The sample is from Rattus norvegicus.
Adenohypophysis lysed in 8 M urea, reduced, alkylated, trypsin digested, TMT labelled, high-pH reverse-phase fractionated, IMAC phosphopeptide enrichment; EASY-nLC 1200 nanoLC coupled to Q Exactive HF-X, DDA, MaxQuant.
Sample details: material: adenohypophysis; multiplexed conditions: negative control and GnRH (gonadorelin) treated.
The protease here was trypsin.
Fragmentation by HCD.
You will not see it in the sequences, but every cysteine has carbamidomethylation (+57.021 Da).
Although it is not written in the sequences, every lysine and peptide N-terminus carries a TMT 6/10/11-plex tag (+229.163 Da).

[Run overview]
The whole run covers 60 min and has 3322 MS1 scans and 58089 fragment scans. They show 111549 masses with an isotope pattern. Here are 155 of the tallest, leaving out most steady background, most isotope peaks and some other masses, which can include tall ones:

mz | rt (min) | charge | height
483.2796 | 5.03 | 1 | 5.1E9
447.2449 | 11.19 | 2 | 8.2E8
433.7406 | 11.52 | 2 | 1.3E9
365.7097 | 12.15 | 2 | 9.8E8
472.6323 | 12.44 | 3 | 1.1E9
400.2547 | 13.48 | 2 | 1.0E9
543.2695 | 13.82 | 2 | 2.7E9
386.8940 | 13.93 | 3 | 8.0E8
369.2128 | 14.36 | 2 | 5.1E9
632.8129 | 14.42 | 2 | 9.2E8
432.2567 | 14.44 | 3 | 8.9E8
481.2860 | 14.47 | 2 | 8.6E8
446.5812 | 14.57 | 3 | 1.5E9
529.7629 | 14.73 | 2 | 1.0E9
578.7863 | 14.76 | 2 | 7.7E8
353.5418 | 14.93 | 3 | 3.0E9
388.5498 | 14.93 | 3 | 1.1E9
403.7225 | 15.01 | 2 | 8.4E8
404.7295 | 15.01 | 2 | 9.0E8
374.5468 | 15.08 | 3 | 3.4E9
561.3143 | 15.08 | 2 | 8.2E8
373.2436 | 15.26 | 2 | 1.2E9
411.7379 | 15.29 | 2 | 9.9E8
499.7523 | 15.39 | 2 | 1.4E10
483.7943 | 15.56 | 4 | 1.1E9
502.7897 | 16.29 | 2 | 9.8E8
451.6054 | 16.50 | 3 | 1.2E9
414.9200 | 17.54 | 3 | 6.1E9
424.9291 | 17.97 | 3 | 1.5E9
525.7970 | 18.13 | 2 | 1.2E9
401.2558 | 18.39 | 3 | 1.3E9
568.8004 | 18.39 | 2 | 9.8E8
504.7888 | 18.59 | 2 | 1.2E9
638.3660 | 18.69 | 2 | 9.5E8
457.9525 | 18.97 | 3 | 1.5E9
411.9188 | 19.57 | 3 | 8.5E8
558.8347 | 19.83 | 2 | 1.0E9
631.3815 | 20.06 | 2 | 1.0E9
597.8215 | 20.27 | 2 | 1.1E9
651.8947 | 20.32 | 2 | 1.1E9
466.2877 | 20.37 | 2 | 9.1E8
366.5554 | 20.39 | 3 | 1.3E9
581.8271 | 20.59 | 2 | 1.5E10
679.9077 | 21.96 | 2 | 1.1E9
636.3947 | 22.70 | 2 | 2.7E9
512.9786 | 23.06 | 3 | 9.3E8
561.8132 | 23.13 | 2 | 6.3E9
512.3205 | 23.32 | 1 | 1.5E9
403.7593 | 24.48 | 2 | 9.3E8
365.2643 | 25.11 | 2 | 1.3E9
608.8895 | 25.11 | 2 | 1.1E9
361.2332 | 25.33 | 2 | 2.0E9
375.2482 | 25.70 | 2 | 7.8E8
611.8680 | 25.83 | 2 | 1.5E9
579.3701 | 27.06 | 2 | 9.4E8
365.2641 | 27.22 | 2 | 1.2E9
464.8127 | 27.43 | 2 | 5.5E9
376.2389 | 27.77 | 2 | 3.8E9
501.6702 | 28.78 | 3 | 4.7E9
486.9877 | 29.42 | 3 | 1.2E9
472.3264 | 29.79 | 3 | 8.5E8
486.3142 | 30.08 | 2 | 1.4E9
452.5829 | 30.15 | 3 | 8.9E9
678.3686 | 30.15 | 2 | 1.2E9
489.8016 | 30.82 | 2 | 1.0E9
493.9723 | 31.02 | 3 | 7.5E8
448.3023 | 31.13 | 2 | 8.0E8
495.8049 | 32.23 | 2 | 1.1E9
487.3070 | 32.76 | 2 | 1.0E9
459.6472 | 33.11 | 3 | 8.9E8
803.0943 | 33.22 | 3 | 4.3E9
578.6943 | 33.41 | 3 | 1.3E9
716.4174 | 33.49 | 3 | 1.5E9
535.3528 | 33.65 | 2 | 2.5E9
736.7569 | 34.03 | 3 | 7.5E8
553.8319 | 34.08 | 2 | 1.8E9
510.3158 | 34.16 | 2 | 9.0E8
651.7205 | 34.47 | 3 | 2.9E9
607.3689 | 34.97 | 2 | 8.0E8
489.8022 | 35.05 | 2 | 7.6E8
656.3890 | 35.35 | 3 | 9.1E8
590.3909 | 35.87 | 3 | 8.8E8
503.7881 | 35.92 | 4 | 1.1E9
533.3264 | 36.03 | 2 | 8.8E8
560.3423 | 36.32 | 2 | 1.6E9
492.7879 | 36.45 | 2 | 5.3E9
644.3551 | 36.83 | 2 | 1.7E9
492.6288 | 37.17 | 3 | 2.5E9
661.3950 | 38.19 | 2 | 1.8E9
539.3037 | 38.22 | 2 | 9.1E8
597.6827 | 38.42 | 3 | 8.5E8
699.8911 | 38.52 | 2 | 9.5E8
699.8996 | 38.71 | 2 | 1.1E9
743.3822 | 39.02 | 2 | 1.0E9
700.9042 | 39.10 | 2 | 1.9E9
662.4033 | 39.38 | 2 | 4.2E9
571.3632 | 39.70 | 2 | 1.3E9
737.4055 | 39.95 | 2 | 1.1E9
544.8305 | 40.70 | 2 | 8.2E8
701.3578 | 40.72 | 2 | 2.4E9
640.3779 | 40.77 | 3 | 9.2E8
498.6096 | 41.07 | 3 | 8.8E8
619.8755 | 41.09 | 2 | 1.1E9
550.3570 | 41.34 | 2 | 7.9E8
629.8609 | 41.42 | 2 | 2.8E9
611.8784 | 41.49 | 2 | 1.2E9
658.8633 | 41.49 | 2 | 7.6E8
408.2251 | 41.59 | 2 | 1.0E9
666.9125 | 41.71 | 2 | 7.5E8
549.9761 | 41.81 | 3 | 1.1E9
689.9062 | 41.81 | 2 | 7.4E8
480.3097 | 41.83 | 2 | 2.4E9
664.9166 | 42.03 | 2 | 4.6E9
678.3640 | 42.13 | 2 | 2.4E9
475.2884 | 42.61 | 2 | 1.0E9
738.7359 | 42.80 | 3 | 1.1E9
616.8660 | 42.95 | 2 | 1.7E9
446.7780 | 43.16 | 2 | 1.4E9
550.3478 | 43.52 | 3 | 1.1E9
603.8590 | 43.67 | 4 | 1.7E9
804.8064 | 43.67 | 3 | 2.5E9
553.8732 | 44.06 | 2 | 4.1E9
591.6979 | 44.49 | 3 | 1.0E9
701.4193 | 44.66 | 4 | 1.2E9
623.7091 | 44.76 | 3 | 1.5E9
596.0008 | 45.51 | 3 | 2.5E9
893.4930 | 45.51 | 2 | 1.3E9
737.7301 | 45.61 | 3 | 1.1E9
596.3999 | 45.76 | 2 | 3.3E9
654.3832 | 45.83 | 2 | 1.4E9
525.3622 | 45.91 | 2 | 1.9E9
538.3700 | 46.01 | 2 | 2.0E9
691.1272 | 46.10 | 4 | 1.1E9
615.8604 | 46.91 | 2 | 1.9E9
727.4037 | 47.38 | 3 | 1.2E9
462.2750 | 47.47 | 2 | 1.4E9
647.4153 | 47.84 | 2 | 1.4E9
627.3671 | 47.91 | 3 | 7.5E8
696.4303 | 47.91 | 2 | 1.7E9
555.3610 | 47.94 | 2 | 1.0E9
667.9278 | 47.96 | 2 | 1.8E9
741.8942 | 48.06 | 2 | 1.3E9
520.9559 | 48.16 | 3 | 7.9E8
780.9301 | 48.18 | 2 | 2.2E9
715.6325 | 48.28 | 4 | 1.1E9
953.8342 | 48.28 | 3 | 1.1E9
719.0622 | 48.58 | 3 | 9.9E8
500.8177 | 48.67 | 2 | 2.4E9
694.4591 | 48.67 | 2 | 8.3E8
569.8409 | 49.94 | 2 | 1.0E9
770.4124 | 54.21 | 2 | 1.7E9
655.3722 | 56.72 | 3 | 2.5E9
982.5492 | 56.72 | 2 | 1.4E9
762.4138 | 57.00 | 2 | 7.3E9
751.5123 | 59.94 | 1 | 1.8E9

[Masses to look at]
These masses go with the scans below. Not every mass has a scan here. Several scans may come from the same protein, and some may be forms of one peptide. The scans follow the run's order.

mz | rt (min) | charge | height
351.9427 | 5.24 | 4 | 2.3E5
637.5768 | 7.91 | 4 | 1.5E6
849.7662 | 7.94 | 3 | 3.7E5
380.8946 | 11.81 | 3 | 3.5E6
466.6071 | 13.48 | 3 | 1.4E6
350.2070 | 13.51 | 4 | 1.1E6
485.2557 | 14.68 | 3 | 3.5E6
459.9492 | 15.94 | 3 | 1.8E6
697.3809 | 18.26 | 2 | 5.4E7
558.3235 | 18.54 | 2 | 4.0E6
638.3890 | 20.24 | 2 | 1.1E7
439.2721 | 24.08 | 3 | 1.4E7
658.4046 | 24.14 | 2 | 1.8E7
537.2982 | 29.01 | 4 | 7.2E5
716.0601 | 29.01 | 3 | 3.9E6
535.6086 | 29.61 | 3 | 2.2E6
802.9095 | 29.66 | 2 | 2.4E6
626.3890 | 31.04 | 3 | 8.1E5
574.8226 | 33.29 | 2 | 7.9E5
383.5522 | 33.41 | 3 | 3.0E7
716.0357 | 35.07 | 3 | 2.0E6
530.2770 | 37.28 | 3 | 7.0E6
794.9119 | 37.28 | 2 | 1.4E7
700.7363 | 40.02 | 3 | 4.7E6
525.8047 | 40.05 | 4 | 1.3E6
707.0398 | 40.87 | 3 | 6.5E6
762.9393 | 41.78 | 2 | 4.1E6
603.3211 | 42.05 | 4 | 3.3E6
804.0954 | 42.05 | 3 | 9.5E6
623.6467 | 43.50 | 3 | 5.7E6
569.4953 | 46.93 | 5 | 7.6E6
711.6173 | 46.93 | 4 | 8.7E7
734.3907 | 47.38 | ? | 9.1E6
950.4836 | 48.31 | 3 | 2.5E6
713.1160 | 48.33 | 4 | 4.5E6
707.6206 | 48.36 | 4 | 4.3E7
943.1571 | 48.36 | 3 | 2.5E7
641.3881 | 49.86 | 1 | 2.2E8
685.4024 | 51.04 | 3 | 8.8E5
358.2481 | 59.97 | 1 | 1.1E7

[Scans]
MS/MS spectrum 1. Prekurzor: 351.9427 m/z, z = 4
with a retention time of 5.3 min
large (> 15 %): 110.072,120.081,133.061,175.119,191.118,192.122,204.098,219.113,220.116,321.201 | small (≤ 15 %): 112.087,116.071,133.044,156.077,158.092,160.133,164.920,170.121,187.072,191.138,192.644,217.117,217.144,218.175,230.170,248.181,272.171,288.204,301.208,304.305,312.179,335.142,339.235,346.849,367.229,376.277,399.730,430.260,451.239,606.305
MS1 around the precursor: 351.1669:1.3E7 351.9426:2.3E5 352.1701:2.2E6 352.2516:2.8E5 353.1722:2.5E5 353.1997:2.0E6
Proposed peptides:
#1 HHAECLRPR: 0.25
Source protein: Prickle homolog 3 (Drosophila) (Prickle3, Q5U2Q0), if the peptide is right
Ions assigned: 175.119 y1; 272.171 y2; 451.239 y7^2; 346.849 y8^3; 367.229 b1; 158.092 y1-17; 339.235 a1; 110.072 Imm-H; 112.087 Imm-R-17; 133.044 Imm-C(cam); 230.170 cleaved tag

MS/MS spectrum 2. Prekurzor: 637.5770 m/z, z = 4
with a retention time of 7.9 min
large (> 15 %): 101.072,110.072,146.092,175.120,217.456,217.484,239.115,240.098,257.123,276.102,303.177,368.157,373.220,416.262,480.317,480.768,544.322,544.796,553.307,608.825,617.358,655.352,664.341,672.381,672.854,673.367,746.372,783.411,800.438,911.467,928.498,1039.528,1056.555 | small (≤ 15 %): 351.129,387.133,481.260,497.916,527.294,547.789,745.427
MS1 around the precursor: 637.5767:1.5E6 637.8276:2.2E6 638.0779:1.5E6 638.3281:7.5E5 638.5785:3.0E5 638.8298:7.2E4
Proposed peptides:
#1 LHHQSQQQQM[Oxidation]QQQQQLQR: 0.99
Source protein: Mediator of RNA polymerase II transcription subunit 15 (Med15, A6JSK4)
Ions assigned: 175.120 y1; 303.177 y2; 416.262 y3; 544.322 y4; 672.381 y5; 800.438 y6; 928.498 y7; 1056.555 y8; 480.317 b2; 745.427 b4; 373.220 b4^2; 480.768 b6^2; 544.796 b7^2; 608.825 b8^2; 672.854 b9^2; 746.372 b10^2; 497.916 b10^3; 527.294 y4-17; 655.352 y5-17; 783.411 y6-17; 911.467 y7-17; 1039.528 y8-17; 664.341 b9-17^2; 257.123 internal QQ; 276.102 internal QM[Oxidation]; 101.072 Imm-Q; 110.072 Imm-H

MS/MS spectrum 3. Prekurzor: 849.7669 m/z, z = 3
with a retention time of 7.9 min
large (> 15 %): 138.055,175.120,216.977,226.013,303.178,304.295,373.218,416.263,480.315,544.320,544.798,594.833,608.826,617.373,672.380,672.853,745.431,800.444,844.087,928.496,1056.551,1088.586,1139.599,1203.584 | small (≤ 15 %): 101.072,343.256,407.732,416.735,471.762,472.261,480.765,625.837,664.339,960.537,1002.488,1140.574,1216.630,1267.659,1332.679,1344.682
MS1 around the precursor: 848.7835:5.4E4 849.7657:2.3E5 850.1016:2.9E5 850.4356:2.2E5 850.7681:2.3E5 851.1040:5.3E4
Same neutral mass as scan 2, at another charge and at about the same time. Recurring here: scan 2's y1, y2, y3, y4, y5, y6, y7 and y8.
Proposed peptides:
#1 LHHQSQQQQM[Oxidation]QQQQQLQR: 0.99
Source protein: Mediator of RNA polymerase II transcription subunit 15 (Med15, A6JSK4)
Ions assigned: 175.120 y1; 303.178 y2; 416.263 y3; 544.320 y4; 672.380 y5; 800.444 y6; 928.496 y7; 1056.551 y8; 1203.584 y9; 343.256 b1; 480.315 b2; 617.373 b3; 745.431 b4; 373.218 b4^2; 416.735 b5^2; 960.537 b6; 480.765 b6^2; 1088.586 b7; 544.798 b7^2; 1216.630 b8; 608.826 b8^2; 1344.682 b9; 672.853 b9^2; 1002.488 b14^2; 1139.599 y9-64; 1267.659 y10-64; 407.732 b5-18^2; 471.762 b6-18^2; 664.339 b9-17^2; 844.087 p-17^3; 101.072 Imm-Q; 472.261 b6-18^2 13C

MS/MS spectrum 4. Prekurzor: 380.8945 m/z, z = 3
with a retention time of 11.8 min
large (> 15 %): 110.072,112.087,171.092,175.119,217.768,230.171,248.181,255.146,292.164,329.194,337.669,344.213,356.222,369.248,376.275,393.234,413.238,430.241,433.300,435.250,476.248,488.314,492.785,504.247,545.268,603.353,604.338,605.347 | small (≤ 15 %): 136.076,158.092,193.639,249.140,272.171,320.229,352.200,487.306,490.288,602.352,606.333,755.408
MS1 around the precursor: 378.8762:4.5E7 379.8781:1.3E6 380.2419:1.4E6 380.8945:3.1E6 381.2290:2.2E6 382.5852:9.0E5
Proposed peptides:
#1 RPLDTGPR: 0.99
Source protein: Nucleus accumbens-associated protein 2 (Nacc2, Q562B4)
Ions assigned: 175.119 y1; 272.171 y2; 329.194 y3; 430.241 y4; 545.268 y5; 755.408 y7; 193.639 b1^2; 356.222 b4^2; 158.092 y1-17; 255.146 y2-17; 112.087 Imm-R-17; 230.171 cleaved tag

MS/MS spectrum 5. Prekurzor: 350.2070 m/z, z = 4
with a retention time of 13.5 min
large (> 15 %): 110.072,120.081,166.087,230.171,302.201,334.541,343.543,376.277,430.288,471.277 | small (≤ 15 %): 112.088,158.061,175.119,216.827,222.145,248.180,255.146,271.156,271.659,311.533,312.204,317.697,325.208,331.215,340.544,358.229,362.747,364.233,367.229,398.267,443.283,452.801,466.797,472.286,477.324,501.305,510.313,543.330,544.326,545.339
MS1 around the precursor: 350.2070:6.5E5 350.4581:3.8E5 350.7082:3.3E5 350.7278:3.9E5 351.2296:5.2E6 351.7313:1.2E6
Proposed peptides:
#1 KHAHSVNF: 0.90
Source protein: PDZ and LIM domain protein 5 (Pdlim5, Q62920)
Ions assigned: 166.087 y1; 362.747 b2^2; 398.267 b3^2; 466.797 b4^2; 311.533 b4^3; 510.313 b5^2; 340.544 b5^3; 501.305 b5-18^2; 110.072 Imm-H; 120.081 Imm-F; 230.171 cleaved tag

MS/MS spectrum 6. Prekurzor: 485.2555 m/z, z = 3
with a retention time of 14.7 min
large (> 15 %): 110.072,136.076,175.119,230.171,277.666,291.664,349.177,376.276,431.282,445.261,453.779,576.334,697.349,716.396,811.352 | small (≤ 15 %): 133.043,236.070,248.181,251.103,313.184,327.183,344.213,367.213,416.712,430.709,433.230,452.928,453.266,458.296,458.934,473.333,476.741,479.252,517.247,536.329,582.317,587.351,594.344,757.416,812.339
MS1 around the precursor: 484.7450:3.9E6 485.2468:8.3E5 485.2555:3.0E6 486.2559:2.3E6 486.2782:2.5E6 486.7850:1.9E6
Proposed peptides:
#1 NTHDYW[Dioxidation]K: 0.90
Source protein: inorganic diphosphatase (Ppa1, Q499R7)
Ions assigned: 376.276 y1; 594.344 y2; 757.416 y3; 344.213 b1; 445.261 b2; 582.317 b3; 291.664 b3^2; 697.349 b4; 349.177 b4^2; 430.709 b5^2; 576.334 y2-18; 479.252 p-18^3; 110.072 Imm-H; 136.076 Imm-Y; 230.171 cleaved tag

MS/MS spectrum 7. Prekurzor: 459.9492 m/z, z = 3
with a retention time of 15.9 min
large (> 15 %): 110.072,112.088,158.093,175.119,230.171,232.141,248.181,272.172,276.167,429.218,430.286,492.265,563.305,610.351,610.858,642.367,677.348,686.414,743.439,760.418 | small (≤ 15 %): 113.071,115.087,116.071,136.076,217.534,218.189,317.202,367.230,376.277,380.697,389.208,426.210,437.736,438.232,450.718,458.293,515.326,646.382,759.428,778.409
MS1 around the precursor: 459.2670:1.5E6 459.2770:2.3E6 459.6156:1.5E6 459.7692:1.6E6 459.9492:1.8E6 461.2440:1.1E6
Proposed peptides: unassigned

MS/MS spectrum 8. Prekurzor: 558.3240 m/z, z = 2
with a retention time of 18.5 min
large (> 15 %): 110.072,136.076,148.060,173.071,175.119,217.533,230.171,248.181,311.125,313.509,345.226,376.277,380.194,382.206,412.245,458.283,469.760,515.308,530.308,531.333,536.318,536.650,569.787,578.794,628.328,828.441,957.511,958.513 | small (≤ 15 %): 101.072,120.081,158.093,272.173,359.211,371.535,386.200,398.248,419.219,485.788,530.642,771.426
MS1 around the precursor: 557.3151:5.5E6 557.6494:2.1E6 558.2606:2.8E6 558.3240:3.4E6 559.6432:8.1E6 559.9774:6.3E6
Proposed peptides:
#1 GLQNEGIR: 0.90
Source protein: Herc6 protein (Herc6, Q5U2P8)
Ions assigned: 175.119 y1; 345.226 y3; 771.426 b5; 828.441 b6; 158.093 y1-17; 101.072 Imm-Q; 230.171 cleaved tag

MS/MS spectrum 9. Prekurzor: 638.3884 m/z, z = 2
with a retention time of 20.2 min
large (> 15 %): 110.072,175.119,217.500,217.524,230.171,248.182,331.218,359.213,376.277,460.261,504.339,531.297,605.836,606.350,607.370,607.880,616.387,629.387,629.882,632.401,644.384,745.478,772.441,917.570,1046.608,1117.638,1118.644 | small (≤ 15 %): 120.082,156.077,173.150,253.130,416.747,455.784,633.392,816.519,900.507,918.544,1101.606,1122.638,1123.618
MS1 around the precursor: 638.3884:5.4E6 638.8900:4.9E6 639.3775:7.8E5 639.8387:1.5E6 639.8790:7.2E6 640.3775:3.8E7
Proposed peptides:
#1 ETALQQK: 0.99
Source protein: Signal transducer and activator of transcription 5B (Stat5b, P52632) (or a close relative)
Ions assigned: 376.277 y1; 504.339 y2; 632.401 y3; 745.478 y4; 816.519 y5; 917.570 y6; 359.213 b1; 460.261 b2; 531.297 b3; 644.384 b4; 772.441 b5; 900.507 b6; 331.218 a1; 616.387 a4; 629.387 p-18^2; 629.882 p-17^2; 230.171 cleaved tag

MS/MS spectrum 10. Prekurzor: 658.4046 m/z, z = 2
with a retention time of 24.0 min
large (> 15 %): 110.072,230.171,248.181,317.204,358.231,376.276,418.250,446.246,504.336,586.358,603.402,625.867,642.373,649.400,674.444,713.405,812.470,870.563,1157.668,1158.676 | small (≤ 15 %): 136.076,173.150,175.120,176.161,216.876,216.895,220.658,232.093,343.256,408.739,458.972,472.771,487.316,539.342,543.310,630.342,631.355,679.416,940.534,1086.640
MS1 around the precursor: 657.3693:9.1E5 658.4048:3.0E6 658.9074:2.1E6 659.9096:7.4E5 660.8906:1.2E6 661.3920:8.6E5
Proposed peptides:
#1 SEPVAVQK: 0.99
Source protein: PDZ and LIM domain protein 5 (Pdlim5, Q62920)
Ions assigned: 376.276 y1; 504.336 y2; 603.402 y3; 674.444 y4; 870.563 y6; 317.204 b1; 446.246 b2; 642.373 b4; 713.405 b5; 812.470 b6; 940.534 b7; 418.250 a2; 649.400 p-18^2; 230.171 cleaved tag

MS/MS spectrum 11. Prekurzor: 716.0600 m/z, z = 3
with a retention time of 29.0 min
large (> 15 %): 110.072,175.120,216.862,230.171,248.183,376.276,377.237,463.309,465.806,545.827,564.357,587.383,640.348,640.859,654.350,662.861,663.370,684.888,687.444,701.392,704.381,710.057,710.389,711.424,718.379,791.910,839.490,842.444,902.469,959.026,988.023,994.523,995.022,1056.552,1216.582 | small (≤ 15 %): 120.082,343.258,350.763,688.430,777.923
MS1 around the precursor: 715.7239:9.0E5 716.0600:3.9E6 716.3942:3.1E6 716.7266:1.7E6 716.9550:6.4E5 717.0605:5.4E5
Proposed peptides:
#1 LKTECGCQFTSK: 0.99
Source protein: Cullin-3 (Cul3, B5DF89)
Ions assigned: 376.276 y1; 463.309 y2; 564.357 y3; 711.424 y4; 839.490 y5; 1056.552 y7; 1216.582 y8; 902.469 y11^2; 343.258 b1; 350.763 b2^2; 465.806 b4^2; 545.827 b5^2; 654.350 b7^2; 718.379 b8^2; 791.910 b9^2; 842.444 b10^2; 710.057 p-18^3; 710.389 p-17^3; 120.082 Imm-F; 230.171 cleaved tag

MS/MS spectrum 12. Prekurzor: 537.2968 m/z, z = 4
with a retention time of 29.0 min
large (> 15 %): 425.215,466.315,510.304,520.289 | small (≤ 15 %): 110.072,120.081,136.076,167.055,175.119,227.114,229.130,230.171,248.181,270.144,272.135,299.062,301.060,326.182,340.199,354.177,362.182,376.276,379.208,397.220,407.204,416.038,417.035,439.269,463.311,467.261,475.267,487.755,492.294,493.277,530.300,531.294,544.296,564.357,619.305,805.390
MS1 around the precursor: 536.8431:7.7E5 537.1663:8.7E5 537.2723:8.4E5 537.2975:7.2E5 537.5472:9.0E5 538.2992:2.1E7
The same neutral mass as scan 11, at another charge and at about the same time. Shared peaks include that scan's y1, y2 and y3.
Proposed peptides:
#1 LKTECGCQFTSK: 0.90
Source protein: Cullin-3 (Cul3, B5DF89)
Ions assigned: 376.276 y1; 463.311 y2; 564.357 y3; 120.081 Imm-F; 230.171 cleaved tag

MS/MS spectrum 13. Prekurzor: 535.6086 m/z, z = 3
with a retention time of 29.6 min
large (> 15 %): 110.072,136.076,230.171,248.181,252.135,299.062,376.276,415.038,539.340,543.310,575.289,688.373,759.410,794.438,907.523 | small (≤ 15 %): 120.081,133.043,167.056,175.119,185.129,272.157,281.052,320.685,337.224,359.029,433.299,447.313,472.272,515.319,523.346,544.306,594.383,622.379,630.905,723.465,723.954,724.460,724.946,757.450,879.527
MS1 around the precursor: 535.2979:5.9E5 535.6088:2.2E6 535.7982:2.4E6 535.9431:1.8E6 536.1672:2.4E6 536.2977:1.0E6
Proposed peptides:
#1 TEDLACM[Oxidation]YK: 0.99
Source protein: Cullin-3 (Cul3, B5DF89)
Ions assigned: 376.276 y1; 539.340 y2; 575.289 b3; 688.373 b4; 759.410 b5; 622.379 y3-64; 133.043 Imm-C(cam); 136.076 Imm-Y; 230.171 cleaved tag

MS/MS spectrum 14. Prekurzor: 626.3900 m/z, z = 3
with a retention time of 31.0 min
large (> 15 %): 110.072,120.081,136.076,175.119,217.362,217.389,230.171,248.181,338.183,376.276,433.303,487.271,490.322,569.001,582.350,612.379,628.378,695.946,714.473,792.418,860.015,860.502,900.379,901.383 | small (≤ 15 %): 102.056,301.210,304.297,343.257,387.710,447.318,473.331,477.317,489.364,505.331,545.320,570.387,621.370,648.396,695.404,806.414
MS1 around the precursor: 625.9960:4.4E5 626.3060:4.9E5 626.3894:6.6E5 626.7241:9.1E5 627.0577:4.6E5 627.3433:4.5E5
Proposed peptides:
#1 AADGYVKPQIK: 0.99
Source protein: Signal transducer and activator of transcription 5B (Stat5b, P52632)
Ions assigned: 376.276 y1; 489.364 y2; 714.473 y4; 695.946 y8^2; 301.210 b1; 487.271 b3; 806.414 b6; 582.350 b7^2; 136.076 Imm-Y; 230.171 cleaved tag

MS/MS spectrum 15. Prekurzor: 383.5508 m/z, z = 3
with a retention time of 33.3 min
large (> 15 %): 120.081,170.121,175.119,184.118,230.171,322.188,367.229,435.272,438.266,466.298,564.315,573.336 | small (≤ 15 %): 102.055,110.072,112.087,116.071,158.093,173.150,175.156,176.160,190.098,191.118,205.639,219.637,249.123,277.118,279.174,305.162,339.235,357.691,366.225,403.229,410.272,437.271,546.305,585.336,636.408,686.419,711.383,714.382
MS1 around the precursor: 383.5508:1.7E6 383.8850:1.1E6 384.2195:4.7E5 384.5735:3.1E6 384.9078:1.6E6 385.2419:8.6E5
Proposed peptides:
#1 HAFEIFR: 0.90
Source protein: Cullin-3 (Cul3, B5DF89)
Ions assigned: 175.119 y1; 322.188 y2; 435.272 y3; 564.315 y4; 711.383 y5; 367.229 b1; 184.118 b1^2; 438.266 b2; 219.637 b2^2; 585.336 b3; 714.382 b4; 357.691 b4^2; 158.093 y1-17; 305.162 y2-17; 546.305 y4-18; 339.235 a1; 410.272 a2; 249.123 internal FE-28; 277.118 internal FE; 102.055 Imm-E; 110.072 Imm-H; 112.087 Imm-R-17; 120.081 Imm-F; 230.171 cleaved tag

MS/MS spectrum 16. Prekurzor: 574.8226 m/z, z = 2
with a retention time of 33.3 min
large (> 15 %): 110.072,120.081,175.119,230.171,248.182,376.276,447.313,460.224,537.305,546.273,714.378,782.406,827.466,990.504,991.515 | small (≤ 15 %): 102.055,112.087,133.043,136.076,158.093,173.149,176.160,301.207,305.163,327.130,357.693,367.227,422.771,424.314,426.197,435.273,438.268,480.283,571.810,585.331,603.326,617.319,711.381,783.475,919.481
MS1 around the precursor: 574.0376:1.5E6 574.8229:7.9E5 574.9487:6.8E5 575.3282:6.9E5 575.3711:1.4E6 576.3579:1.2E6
Same neutral mass as scan 15, at another charge and at about the same time. The peaks in common include scan 15's b1, b2, b3, b4, b4^2, y1, y3 and y5.
Proposed peptides:
#1 HAFEIFR: 0.90
Source protein: Cullin-3 (Cul3, B5DF89)
Ions assigned: 175.119 y1; 435.273 y3; 711.381 y5; 782.406 y6; 367.227 b1; 438.268 b2; 585.331 b3; 714.378 b4; 357.693 b4^2; 827.466 b5; 158.093 y1-17; 305.163 y2-17; 102.055 Imm-E; 110.072 Imm-H; 112.087 Imm-R-17; 120.081 Imm-F; 230.171 cleaved tag

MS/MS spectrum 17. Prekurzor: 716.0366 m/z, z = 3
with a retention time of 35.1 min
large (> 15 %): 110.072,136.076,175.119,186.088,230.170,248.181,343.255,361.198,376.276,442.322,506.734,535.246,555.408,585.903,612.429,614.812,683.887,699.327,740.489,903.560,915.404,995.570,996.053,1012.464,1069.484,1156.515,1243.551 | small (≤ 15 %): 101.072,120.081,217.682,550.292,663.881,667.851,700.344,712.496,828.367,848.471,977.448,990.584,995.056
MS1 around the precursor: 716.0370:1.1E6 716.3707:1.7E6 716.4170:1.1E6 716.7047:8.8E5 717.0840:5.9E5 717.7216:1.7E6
Proposed peptides:
#1 IVIGQYSSGPSESNHWR: 0.99
Source protein: Synaptotagmin-17 (Syt17, Q62807)
Ions assigned: 175.119 y1; 361.198 y2; 699.327 y5; 915.404 y7; 1012.464 y8; 506.734 y8^2; 1069.484 y9; 535.246 y9^2; 1156.515 y10; 1243.551 y11; 343.255 b1; 442.322 b2; 555.408 b3; 612.429 b4; 740.489 b5; 903.560 b6; 990.584 b7; 712.496 a5; 186.088 internal GQ; 101.072 Imm-Q; 110.072 Imm-H; 136.076 Imm-Y; 230.170 cleaved tag

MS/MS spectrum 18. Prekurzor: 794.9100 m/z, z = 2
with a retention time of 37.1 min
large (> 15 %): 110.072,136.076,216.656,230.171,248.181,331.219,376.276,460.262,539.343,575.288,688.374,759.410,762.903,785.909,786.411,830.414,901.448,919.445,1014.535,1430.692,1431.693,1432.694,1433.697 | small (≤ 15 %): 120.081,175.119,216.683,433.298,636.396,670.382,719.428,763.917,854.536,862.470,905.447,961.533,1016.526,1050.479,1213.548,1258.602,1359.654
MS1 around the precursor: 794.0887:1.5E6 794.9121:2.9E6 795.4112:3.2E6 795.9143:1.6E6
Compared with scan 13, the neutral mass is about 16.00 Da lighter. The peaks in common include that scan's b3, b4, b5, y1 and y2.
Proposed peptides:
#1 TEDLACMYK: 0.99
Source protein: Cullin-3 (Cul3, B5DF89)
Ions assigned: 376.276 y1; 539.343 y2; 670.382 y3; 830.414 y4; 901.448 y5; 1014.535 y6; 1258.602 y8; 331.219 b1; 460.262 b2; 575.288 b3; 688.374 b4; 759.410 b5; 919.445 b6; 1050.479 b7; 1213.548 b8; 785.909 p-18^2; 136.076 Imm-Y; 230.171 cleaved tag; 786.411 p-18^2 13C

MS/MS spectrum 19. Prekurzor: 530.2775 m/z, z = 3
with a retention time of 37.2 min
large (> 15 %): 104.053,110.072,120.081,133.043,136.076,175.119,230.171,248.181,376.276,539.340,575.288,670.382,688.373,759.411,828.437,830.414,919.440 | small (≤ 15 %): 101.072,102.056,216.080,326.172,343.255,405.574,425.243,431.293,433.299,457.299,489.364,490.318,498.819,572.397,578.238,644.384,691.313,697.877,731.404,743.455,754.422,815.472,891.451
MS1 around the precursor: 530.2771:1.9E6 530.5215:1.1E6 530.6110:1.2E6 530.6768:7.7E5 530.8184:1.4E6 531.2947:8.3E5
Same neutral mass as scan 18, in a different charge state and at about the same time. The peaks in common include scan 18's b3, b4, b5, b6, y1, y2, y3 and y4.
Proposed peptides:
#1 TEDLACMYK: 0.99
Source protein: Cullin-3 (Cul3, B5DF89)
Ions assigned: 376.276 y1; 539.340 y2; 670.382 y3; 830.414 y4; 575.288 b3; 688.373 b4; 759.411 b5; 919.440 b6; 891.451 a6; 102.056 Imm-E; 104.053 Imm-M; 133.043 Imm-C(cam); 136.076 Imm-Y; 230.171 cleaved tag

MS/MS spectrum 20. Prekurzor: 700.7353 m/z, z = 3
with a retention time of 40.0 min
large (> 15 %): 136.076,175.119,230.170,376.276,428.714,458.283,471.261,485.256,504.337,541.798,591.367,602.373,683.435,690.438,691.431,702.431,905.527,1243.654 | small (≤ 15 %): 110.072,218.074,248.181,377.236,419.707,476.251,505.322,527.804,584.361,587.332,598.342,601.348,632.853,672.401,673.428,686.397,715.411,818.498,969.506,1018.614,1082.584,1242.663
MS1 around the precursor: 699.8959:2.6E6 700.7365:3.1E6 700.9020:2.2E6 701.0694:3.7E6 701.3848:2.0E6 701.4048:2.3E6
Proposed peptides:
#1 VCHTELLLSQVSQK: 0.99
Source protein: Hamartin (Tsc1, Q9Z136)
Ions assigned: 376.276 y1; 504.337 y2; 591.367 y3; 690.438 y4; 818.498 y5; 905.527 y6; 1018.614 y7; 428.714 b5^2; 969.506 b6; 485.256 b6^2; 1082.584 b7; 541.798 b7^2; 598.342 b8^2; 471.261 b2-18; 419.707 b5-18^2; 476.251 b6-18^2; 632.853 b9-18^2; 110.072 Imm-H; 230.170 cleaved tag

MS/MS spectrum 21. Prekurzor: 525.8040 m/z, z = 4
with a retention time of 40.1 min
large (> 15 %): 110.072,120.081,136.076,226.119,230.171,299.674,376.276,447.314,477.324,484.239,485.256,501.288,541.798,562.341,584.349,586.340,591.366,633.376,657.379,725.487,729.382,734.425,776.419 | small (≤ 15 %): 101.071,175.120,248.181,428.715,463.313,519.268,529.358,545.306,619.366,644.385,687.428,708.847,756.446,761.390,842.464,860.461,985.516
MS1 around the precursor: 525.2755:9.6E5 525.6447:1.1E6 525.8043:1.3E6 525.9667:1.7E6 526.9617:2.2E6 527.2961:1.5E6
The same neutral mass as scan 20, at another charge and at about the same time. Shared peaks include that scan's b5^2, b6^2, b7^2, y1 and y3.
Proposed peptides:
#1 VCHTELLLSQVSQK: 0.90
Source protein: Hamartin (Tsc1, Q9Z136)
Ions assigned: 376.276 y1; 591.366 y3; 428.715 b5^2; 485.256 b6^2; 541.798 b7^2; 101.071 Imm-Q; 110.072 Imm-H; 230.171 cleaved tag

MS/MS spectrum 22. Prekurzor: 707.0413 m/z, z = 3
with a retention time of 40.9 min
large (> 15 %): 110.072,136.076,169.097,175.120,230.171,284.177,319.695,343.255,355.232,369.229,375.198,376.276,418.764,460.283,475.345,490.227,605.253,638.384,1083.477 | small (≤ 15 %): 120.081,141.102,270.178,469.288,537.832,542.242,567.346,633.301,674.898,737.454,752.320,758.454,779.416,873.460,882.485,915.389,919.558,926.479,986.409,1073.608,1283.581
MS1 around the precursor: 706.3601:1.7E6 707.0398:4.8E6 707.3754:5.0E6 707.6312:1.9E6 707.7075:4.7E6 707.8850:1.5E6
Proposed peptides:
#1 ENM[Oxidation]NLSEAQVQALALSR: 0.60
Source protein: Transcriptional regulator ATRX (Atrx, A0A8I6GFB1), if the peptide is right
Ions assigned: 175.120 y1; 758.454 y7; 230.171 cleaved tag

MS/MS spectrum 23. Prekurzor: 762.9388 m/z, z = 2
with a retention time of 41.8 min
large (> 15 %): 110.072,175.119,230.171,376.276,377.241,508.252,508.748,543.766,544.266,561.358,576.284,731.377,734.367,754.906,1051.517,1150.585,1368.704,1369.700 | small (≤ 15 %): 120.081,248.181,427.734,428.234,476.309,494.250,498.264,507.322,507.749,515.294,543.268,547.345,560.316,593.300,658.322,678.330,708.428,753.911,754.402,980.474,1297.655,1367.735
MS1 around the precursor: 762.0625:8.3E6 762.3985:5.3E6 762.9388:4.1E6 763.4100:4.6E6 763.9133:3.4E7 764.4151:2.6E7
Proposed peptides:
#1 GFEDSSALLK: 0.60
Source protein: Deoxyhypusine hydroxylase (Dohh, Q5PPJ4), if the peptide is right
Ions assigned: 376.276 y1; 678.330 b4; 120.081 Imm-F; 230.171 cleaved tag
Probably mixed in: FVAFSGEGQSLR (2+, m/z 763.91): 175.119 y1; 476.309 b2; 547.345 b3; 560.316 y5; 980.474 y9; 1051.517 y10; 1150.585 y11

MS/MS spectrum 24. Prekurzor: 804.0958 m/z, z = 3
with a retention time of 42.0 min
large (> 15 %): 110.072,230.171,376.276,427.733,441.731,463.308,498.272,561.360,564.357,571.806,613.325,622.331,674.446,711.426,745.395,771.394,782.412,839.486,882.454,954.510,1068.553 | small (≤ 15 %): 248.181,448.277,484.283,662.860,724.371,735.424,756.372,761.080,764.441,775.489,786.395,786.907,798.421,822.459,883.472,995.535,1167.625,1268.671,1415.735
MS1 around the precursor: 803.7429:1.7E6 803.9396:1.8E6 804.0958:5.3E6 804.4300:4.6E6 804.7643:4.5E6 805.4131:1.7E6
Proposed peptides:
#1 EIESGHIFTVNDQFTSK: 0.98
Source protein: Cullin-3 (Cul3, B5DF89)
Ions assigned: 376.276 y1; 463.308 y2; 564.357 y3; 711.426 y4; 839.486 y5; 954.510 y6; 1068.553 y7; 1167.625 y8; 1268.671 y9; 1415.735 y10; 745.395 b5; 882.454 b6; 441.731 b6^2; 995.535 b7; 498.272 b7^2; 571.806 b8^2; 622.331 b9^2; 786.395 b12^2; 822.459 y5-17; 613.325 b9-18^2; 662.860 b10-18^2; 798.421 p-17^3; 110.072 Imm-H; 230.171 cleaved tag

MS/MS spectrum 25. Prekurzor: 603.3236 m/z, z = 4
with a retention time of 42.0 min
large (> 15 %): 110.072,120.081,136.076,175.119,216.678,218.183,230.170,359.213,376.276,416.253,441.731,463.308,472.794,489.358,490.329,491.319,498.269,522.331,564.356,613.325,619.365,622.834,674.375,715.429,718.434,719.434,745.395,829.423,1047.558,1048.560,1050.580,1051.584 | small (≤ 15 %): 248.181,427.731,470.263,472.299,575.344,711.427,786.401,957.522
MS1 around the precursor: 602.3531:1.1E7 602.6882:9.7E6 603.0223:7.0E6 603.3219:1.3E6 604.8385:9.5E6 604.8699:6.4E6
The same neutral mass as scan 24, at another charge and at about the same time. Shared peaks include that scan's b5, b6^2, b7^2, b12^2, y1, y2, y3 and y4.
Proposed peptides:
#1 EIESGHIFTVNDQFTSK: 0.99
Source protein: Cullin-3 (Cul3, B5DF89)
Ions assigned: 376.276 y1; 463.308 y2; 564.356 y3; 711.427 y4; 359.213 b1; 472.299 b2; 745.395 b5; 441.731 b6^2; 498.269 b7^2; 786.401 b12^2; 613.325 b9-18^2; 110.072 Imm-H; 120.081 Imm-F; 230.170 cleaved tag

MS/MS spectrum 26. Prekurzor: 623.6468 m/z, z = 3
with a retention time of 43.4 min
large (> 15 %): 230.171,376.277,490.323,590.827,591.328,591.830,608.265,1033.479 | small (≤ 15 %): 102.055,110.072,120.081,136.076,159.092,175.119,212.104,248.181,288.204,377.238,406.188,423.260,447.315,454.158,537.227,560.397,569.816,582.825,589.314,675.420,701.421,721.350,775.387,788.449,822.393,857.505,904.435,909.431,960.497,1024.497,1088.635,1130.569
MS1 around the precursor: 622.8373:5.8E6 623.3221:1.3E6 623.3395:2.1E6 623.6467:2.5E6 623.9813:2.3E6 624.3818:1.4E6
Proposed peptides:
#1 FLPNSGDSTLAMCAR: 0.99
Source protein: DDB1- and CUL4-associated factor 8 (Dcaf8, Q5U2M6)
Ions assigned: 175.119 y1; 406.188 y3; 537.227 y4; 608.265 y5; 721.350 y6; 822.393 y7; 909.431 y8; 377.238 b1; 490.323 b2; 701.421 b4; 788.449 b5; 960.497 b7; 1130.569 b9-18; 120.081 Imm-F; 230.171 cleaved tag

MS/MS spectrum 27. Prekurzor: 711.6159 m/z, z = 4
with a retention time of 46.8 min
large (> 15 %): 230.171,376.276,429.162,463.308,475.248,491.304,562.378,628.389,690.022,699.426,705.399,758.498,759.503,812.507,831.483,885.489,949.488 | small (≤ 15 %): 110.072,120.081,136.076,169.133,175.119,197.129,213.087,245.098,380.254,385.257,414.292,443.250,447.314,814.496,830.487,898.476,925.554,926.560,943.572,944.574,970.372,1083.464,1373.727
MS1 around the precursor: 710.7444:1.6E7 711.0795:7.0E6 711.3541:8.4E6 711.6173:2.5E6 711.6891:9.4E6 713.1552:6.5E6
Proposed peptides:
#1 AIVDALPPPCESACALPM[Oxidation]DVDK: 0.90
Source protein: inorganic diphosphatase (Ppa1, Q499R7)
Ions assigned: 376.276 y1; 491.304 y2; 705.399 y4; 949.488 y6; 475.248 y6^2; 414.292 b2; 628.389 b4; 699.426 b5; 812.507 b6; 885.489 y6-64; 443.250 y6-64^2; 230.171 cleaved tag

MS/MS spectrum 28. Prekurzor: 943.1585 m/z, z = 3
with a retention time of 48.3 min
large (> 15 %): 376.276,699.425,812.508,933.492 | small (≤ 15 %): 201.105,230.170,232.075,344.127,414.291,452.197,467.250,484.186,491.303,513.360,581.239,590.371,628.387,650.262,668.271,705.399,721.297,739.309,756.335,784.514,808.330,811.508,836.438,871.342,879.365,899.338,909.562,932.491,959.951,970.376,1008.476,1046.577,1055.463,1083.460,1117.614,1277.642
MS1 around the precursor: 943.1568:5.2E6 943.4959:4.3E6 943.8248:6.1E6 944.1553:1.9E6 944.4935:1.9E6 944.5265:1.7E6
Compared with scan 27, this peptide measures about 15.98 Da lighter. Shared peaks include scan 27's b2, b4, b5, b6, y1, y2 and y4. Shifted by that mass, divided by the ion's charge: scan 27's y6 to 933.492, y6^2 to 467.250.
Proposed peptides:
#1 AIVDALPPPCESACALPMDVDK: 0.99
Source protein: inorganic diphosphatase (Ppa1, Q499R7)
Ions assigned: 376.276 y1; 491.303 y2; 590.371 y3; 705.399 y4; 836.438 y5; 933.492 y6; 467.250 y6^2; 1046.577 y7; 1117.614 y8; 1277.642 y9; 959.951 y15^2; 1008.476 y16^2; 414.291 b2; 513.360 b3; 628.387 b4; 699.425 b5; 812.508 b6; 909.562 b7; 784.514 a6; 232.075 internal AC; 344.127 internal PMD; 452.197 internal PPPC; 484.186 internal PPCE; 581.239 internal PPPCE; 668.271 internal PPPCES; 230.170 cleaved tag

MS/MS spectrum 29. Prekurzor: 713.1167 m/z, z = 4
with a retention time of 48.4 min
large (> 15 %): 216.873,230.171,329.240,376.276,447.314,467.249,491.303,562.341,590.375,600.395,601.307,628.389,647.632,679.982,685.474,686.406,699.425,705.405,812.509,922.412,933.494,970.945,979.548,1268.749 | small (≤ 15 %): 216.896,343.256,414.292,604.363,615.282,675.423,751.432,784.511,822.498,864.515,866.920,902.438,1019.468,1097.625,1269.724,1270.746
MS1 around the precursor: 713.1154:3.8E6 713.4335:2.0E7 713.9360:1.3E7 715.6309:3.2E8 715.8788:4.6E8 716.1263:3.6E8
Against scan 28, the neutral mass is about 21.98 Da heavier. The peaks in common include that scan's b5, b6, y1, y2, y3, y4, y6 and y6^2. Shifted by that mass, divided by the ion's charge: scan 28's y15^2 to 970.945, y16^2 to 1019.468.
Proposed peptides:
#1 AIVDALPPPCESACALPMDVDK, carrying a sodium ion in place of a proton (+21.982 Da) at an undetermined site: 0.90
Source protein: inorganic diphosphatase (Ppa1, Q499R7)
Ions assigned: 376.276 y1; 491.303 y2; 590.375 y3; 705.405 y4; 933.494 y6; 467.249 y6^2; 922.412 y14^2; 970.945 y15^2; 1019.468 y16^2; 414.292 b2; 628.389 b4; 699.425 b5; 812.509 b6; 600.395 a4; 784.511 a6; 230.171 cleaved tag

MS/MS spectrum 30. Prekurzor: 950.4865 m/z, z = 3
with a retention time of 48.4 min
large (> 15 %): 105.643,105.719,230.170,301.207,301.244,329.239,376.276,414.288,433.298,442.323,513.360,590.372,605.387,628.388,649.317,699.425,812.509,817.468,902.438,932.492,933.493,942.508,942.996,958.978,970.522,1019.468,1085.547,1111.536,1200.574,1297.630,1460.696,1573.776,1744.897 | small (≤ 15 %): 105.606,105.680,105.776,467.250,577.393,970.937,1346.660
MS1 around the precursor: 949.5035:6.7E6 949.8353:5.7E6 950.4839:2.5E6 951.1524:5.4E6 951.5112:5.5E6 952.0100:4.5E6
Proposed peptides:
#1 AIVDALPPPCESACALPMDVDK with a sodium ion in place of a proton (+21.982 Da) (unlocalised): 0.40
Source protein: inorganic diphosphatase (Ppa1, Q499R7), if the peptide is right
Ions assigned: 376.276 y1; 590.372 y3; 933.493 y6; 467.250 y6^2; 970.937 y15^2; 1019.468 y16^2; 1111.536 y18^2; 301.207 b1; 414.288 b2; 513.360 b3; 628.388 b4; 699.425 b5; 812.509 b6; 230.170 cleaved tag

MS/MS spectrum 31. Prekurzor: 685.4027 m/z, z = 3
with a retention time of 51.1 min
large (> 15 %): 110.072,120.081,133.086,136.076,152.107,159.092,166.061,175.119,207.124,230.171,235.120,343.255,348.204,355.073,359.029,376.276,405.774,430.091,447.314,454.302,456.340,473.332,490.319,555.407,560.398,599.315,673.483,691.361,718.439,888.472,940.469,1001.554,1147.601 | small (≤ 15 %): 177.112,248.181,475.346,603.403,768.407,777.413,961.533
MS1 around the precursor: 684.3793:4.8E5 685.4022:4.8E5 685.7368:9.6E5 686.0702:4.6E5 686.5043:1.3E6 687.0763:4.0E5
Proposed peptides:
#1 FLLDWGADPHILAK: 0.98
Source protein: Regulatory factor X-associated ankyrin-containing protein (Rfxank, A0A8I6A1G6)
Ions assigned: 376.276 y1; 447.314 y2; 560.398 y3; 673.483 y4; 405.774 y5^2; 454.302 y6^2; 490.319 b2; 603.403 b3; 718.439 b4; 961.533 b6; 1147.601 b8; 691.361 b10^2; 207.124 internal PH-28; 235.120 internal PH; 348.204 internal PHI; 110.072 Imm-H; 120.081 Imm-F; 159.092 Imm-W; 230.171 cleaved tag

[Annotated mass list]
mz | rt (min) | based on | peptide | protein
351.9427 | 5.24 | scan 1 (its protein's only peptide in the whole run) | HHAECLRPR (only a guess) | Prickle3, if the peptide is right (rests on one peptide)
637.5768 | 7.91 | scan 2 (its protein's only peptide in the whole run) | LHHQSQQQQM[Oxidation]QQQQQLQR | Med15 (rests on one peptide)
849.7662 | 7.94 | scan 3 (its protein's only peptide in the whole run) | LHHQSQQQQM[Oxidation]QQQQQLQR | Med15 (rests on one peptide)
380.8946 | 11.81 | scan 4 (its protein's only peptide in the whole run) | RPLDTGPR | Nacc2 (rests on one peptide)
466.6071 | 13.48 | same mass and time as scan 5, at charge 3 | KHAHSVNF | Pdlim5
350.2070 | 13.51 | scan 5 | KHAHSVNF | Pdlim5
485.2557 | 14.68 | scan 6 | NTHDYW[Dioxidation]K | Ppa1
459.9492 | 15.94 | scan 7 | unknown | -
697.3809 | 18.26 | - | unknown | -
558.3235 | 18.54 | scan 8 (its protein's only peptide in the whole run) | GLQNEGIR | Herc6 (rests on one peptide)
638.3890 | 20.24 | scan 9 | ETALQQK | Stat5b (or a close relative)
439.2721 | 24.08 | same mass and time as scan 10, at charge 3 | SEPVAVQK | Pdlim5
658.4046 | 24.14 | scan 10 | SEPVAVQK | Pdlim5
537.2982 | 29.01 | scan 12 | LKTECGCQFTSK | Cul3
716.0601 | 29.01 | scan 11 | LKTECGCQFTSK | Cul3
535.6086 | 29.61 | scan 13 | TEDLACM[Oxidation]YK | Cul3
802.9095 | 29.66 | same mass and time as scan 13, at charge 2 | TEDLACM[Oxidation]YK | Cul3
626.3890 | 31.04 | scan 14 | AADGYVKPQIK | Stat5b
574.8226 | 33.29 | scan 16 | HAFEIFR | Cul3
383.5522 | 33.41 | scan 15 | HAFEIFR | Cul3
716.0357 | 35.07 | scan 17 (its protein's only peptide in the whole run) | IVIGQYSSGPSESNHWR | Syt17 (rests on one peptide)
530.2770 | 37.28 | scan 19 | TEDLACMYK | Cul3
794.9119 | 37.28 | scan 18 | TEDLACMYK | Cul3
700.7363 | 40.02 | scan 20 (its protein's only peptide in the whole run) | VCHTELLLSQVSQK | Tsc1 (rests on one peptide)
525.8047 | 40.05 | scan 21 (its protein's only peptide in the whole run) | VCHTELLLSQVSQK | Tsc1 (rests on one peptide)
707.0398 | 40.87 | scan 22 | ENM[Oxidation]NLSEAQVQALALSR (uncertain) | Atrx, if the peptide is right
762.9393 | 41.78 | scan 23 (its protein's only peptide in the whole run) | GFEDSSALLK (uncertain) | Dohh, if the peptide is right (rests on one peptide)
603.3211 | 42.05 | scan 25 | EIESGHIFTVNDQFTSK | Cul3
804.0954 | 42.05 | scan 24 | EIESGHIFTVNDQFTSK | Cul3
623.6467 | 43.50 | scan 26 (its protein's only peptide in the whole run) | FLPNSGDSTLAMCAR | Dcaf8 (rests on one peptide)
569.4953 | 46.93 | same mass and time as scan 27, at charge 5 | AIVDALPPPCESACALPM[Oxidation]DVDK | Ppa1
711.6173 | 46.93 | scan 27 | AIVDALPPPCESACALPM[Oxidation]DVDK | Ppa1
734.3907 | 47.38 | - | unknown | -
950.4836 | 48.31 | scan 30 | AIVDALPPPCESACALPMDVDK with a sodium ion in place of a proton (+21.982 Da); the site is not settled (only a guess) | Ppa1, if the peptide is right
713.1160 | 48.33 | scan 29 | AIVDALPPPCESACALPMDVDK, carrying a sodium ion in place of a proton (+21.982 Da) at an undetermined site | Ppa1
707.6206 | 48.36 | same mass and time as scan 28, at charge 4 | AIVDALPPPCESACALPMDVDK | Ppa1
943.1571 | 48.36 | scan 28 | AIVDALPPPCESACALPMDVDK | Ppa1
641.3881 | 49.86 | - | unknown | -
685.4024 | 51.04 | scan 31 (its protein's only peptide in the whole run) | FLLDWGADPHILAK | Rfxank (rests on one peptide)
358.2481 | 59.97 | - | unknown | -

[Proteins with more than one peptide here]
- Scans 5 and 10: 2 peptides of PDZ and LIM domain protein 5 (Pdlim5, Q62920). These scans cover residues 90-97 and 584-591 of its 591 residues.
- Scans 6, 27, 28 and 29: 2 peptides of inorganic diphosphatase (Ppa1, Q499R7). These scans cover residues 264-270 and 303-324 of its 331 residues. Scan 30 may belong here too.
- Scans 9 and 14: 2 peptides of Signal transducer and activator of transcription 5B (Stat5b, P52632). These scans cover residues 201-207 and 695-705 of its 786 residues. 1 of the peptides could also come from a close relative.
- Scans 11, 12, 13, 15, 16, 18, 19, 24 and 25: 4 peptides of Cullin-3 (Cul3, B5DF89). These scans cover residues 293-301, 458-469, 530-536 and 652-668 of its 768 residues.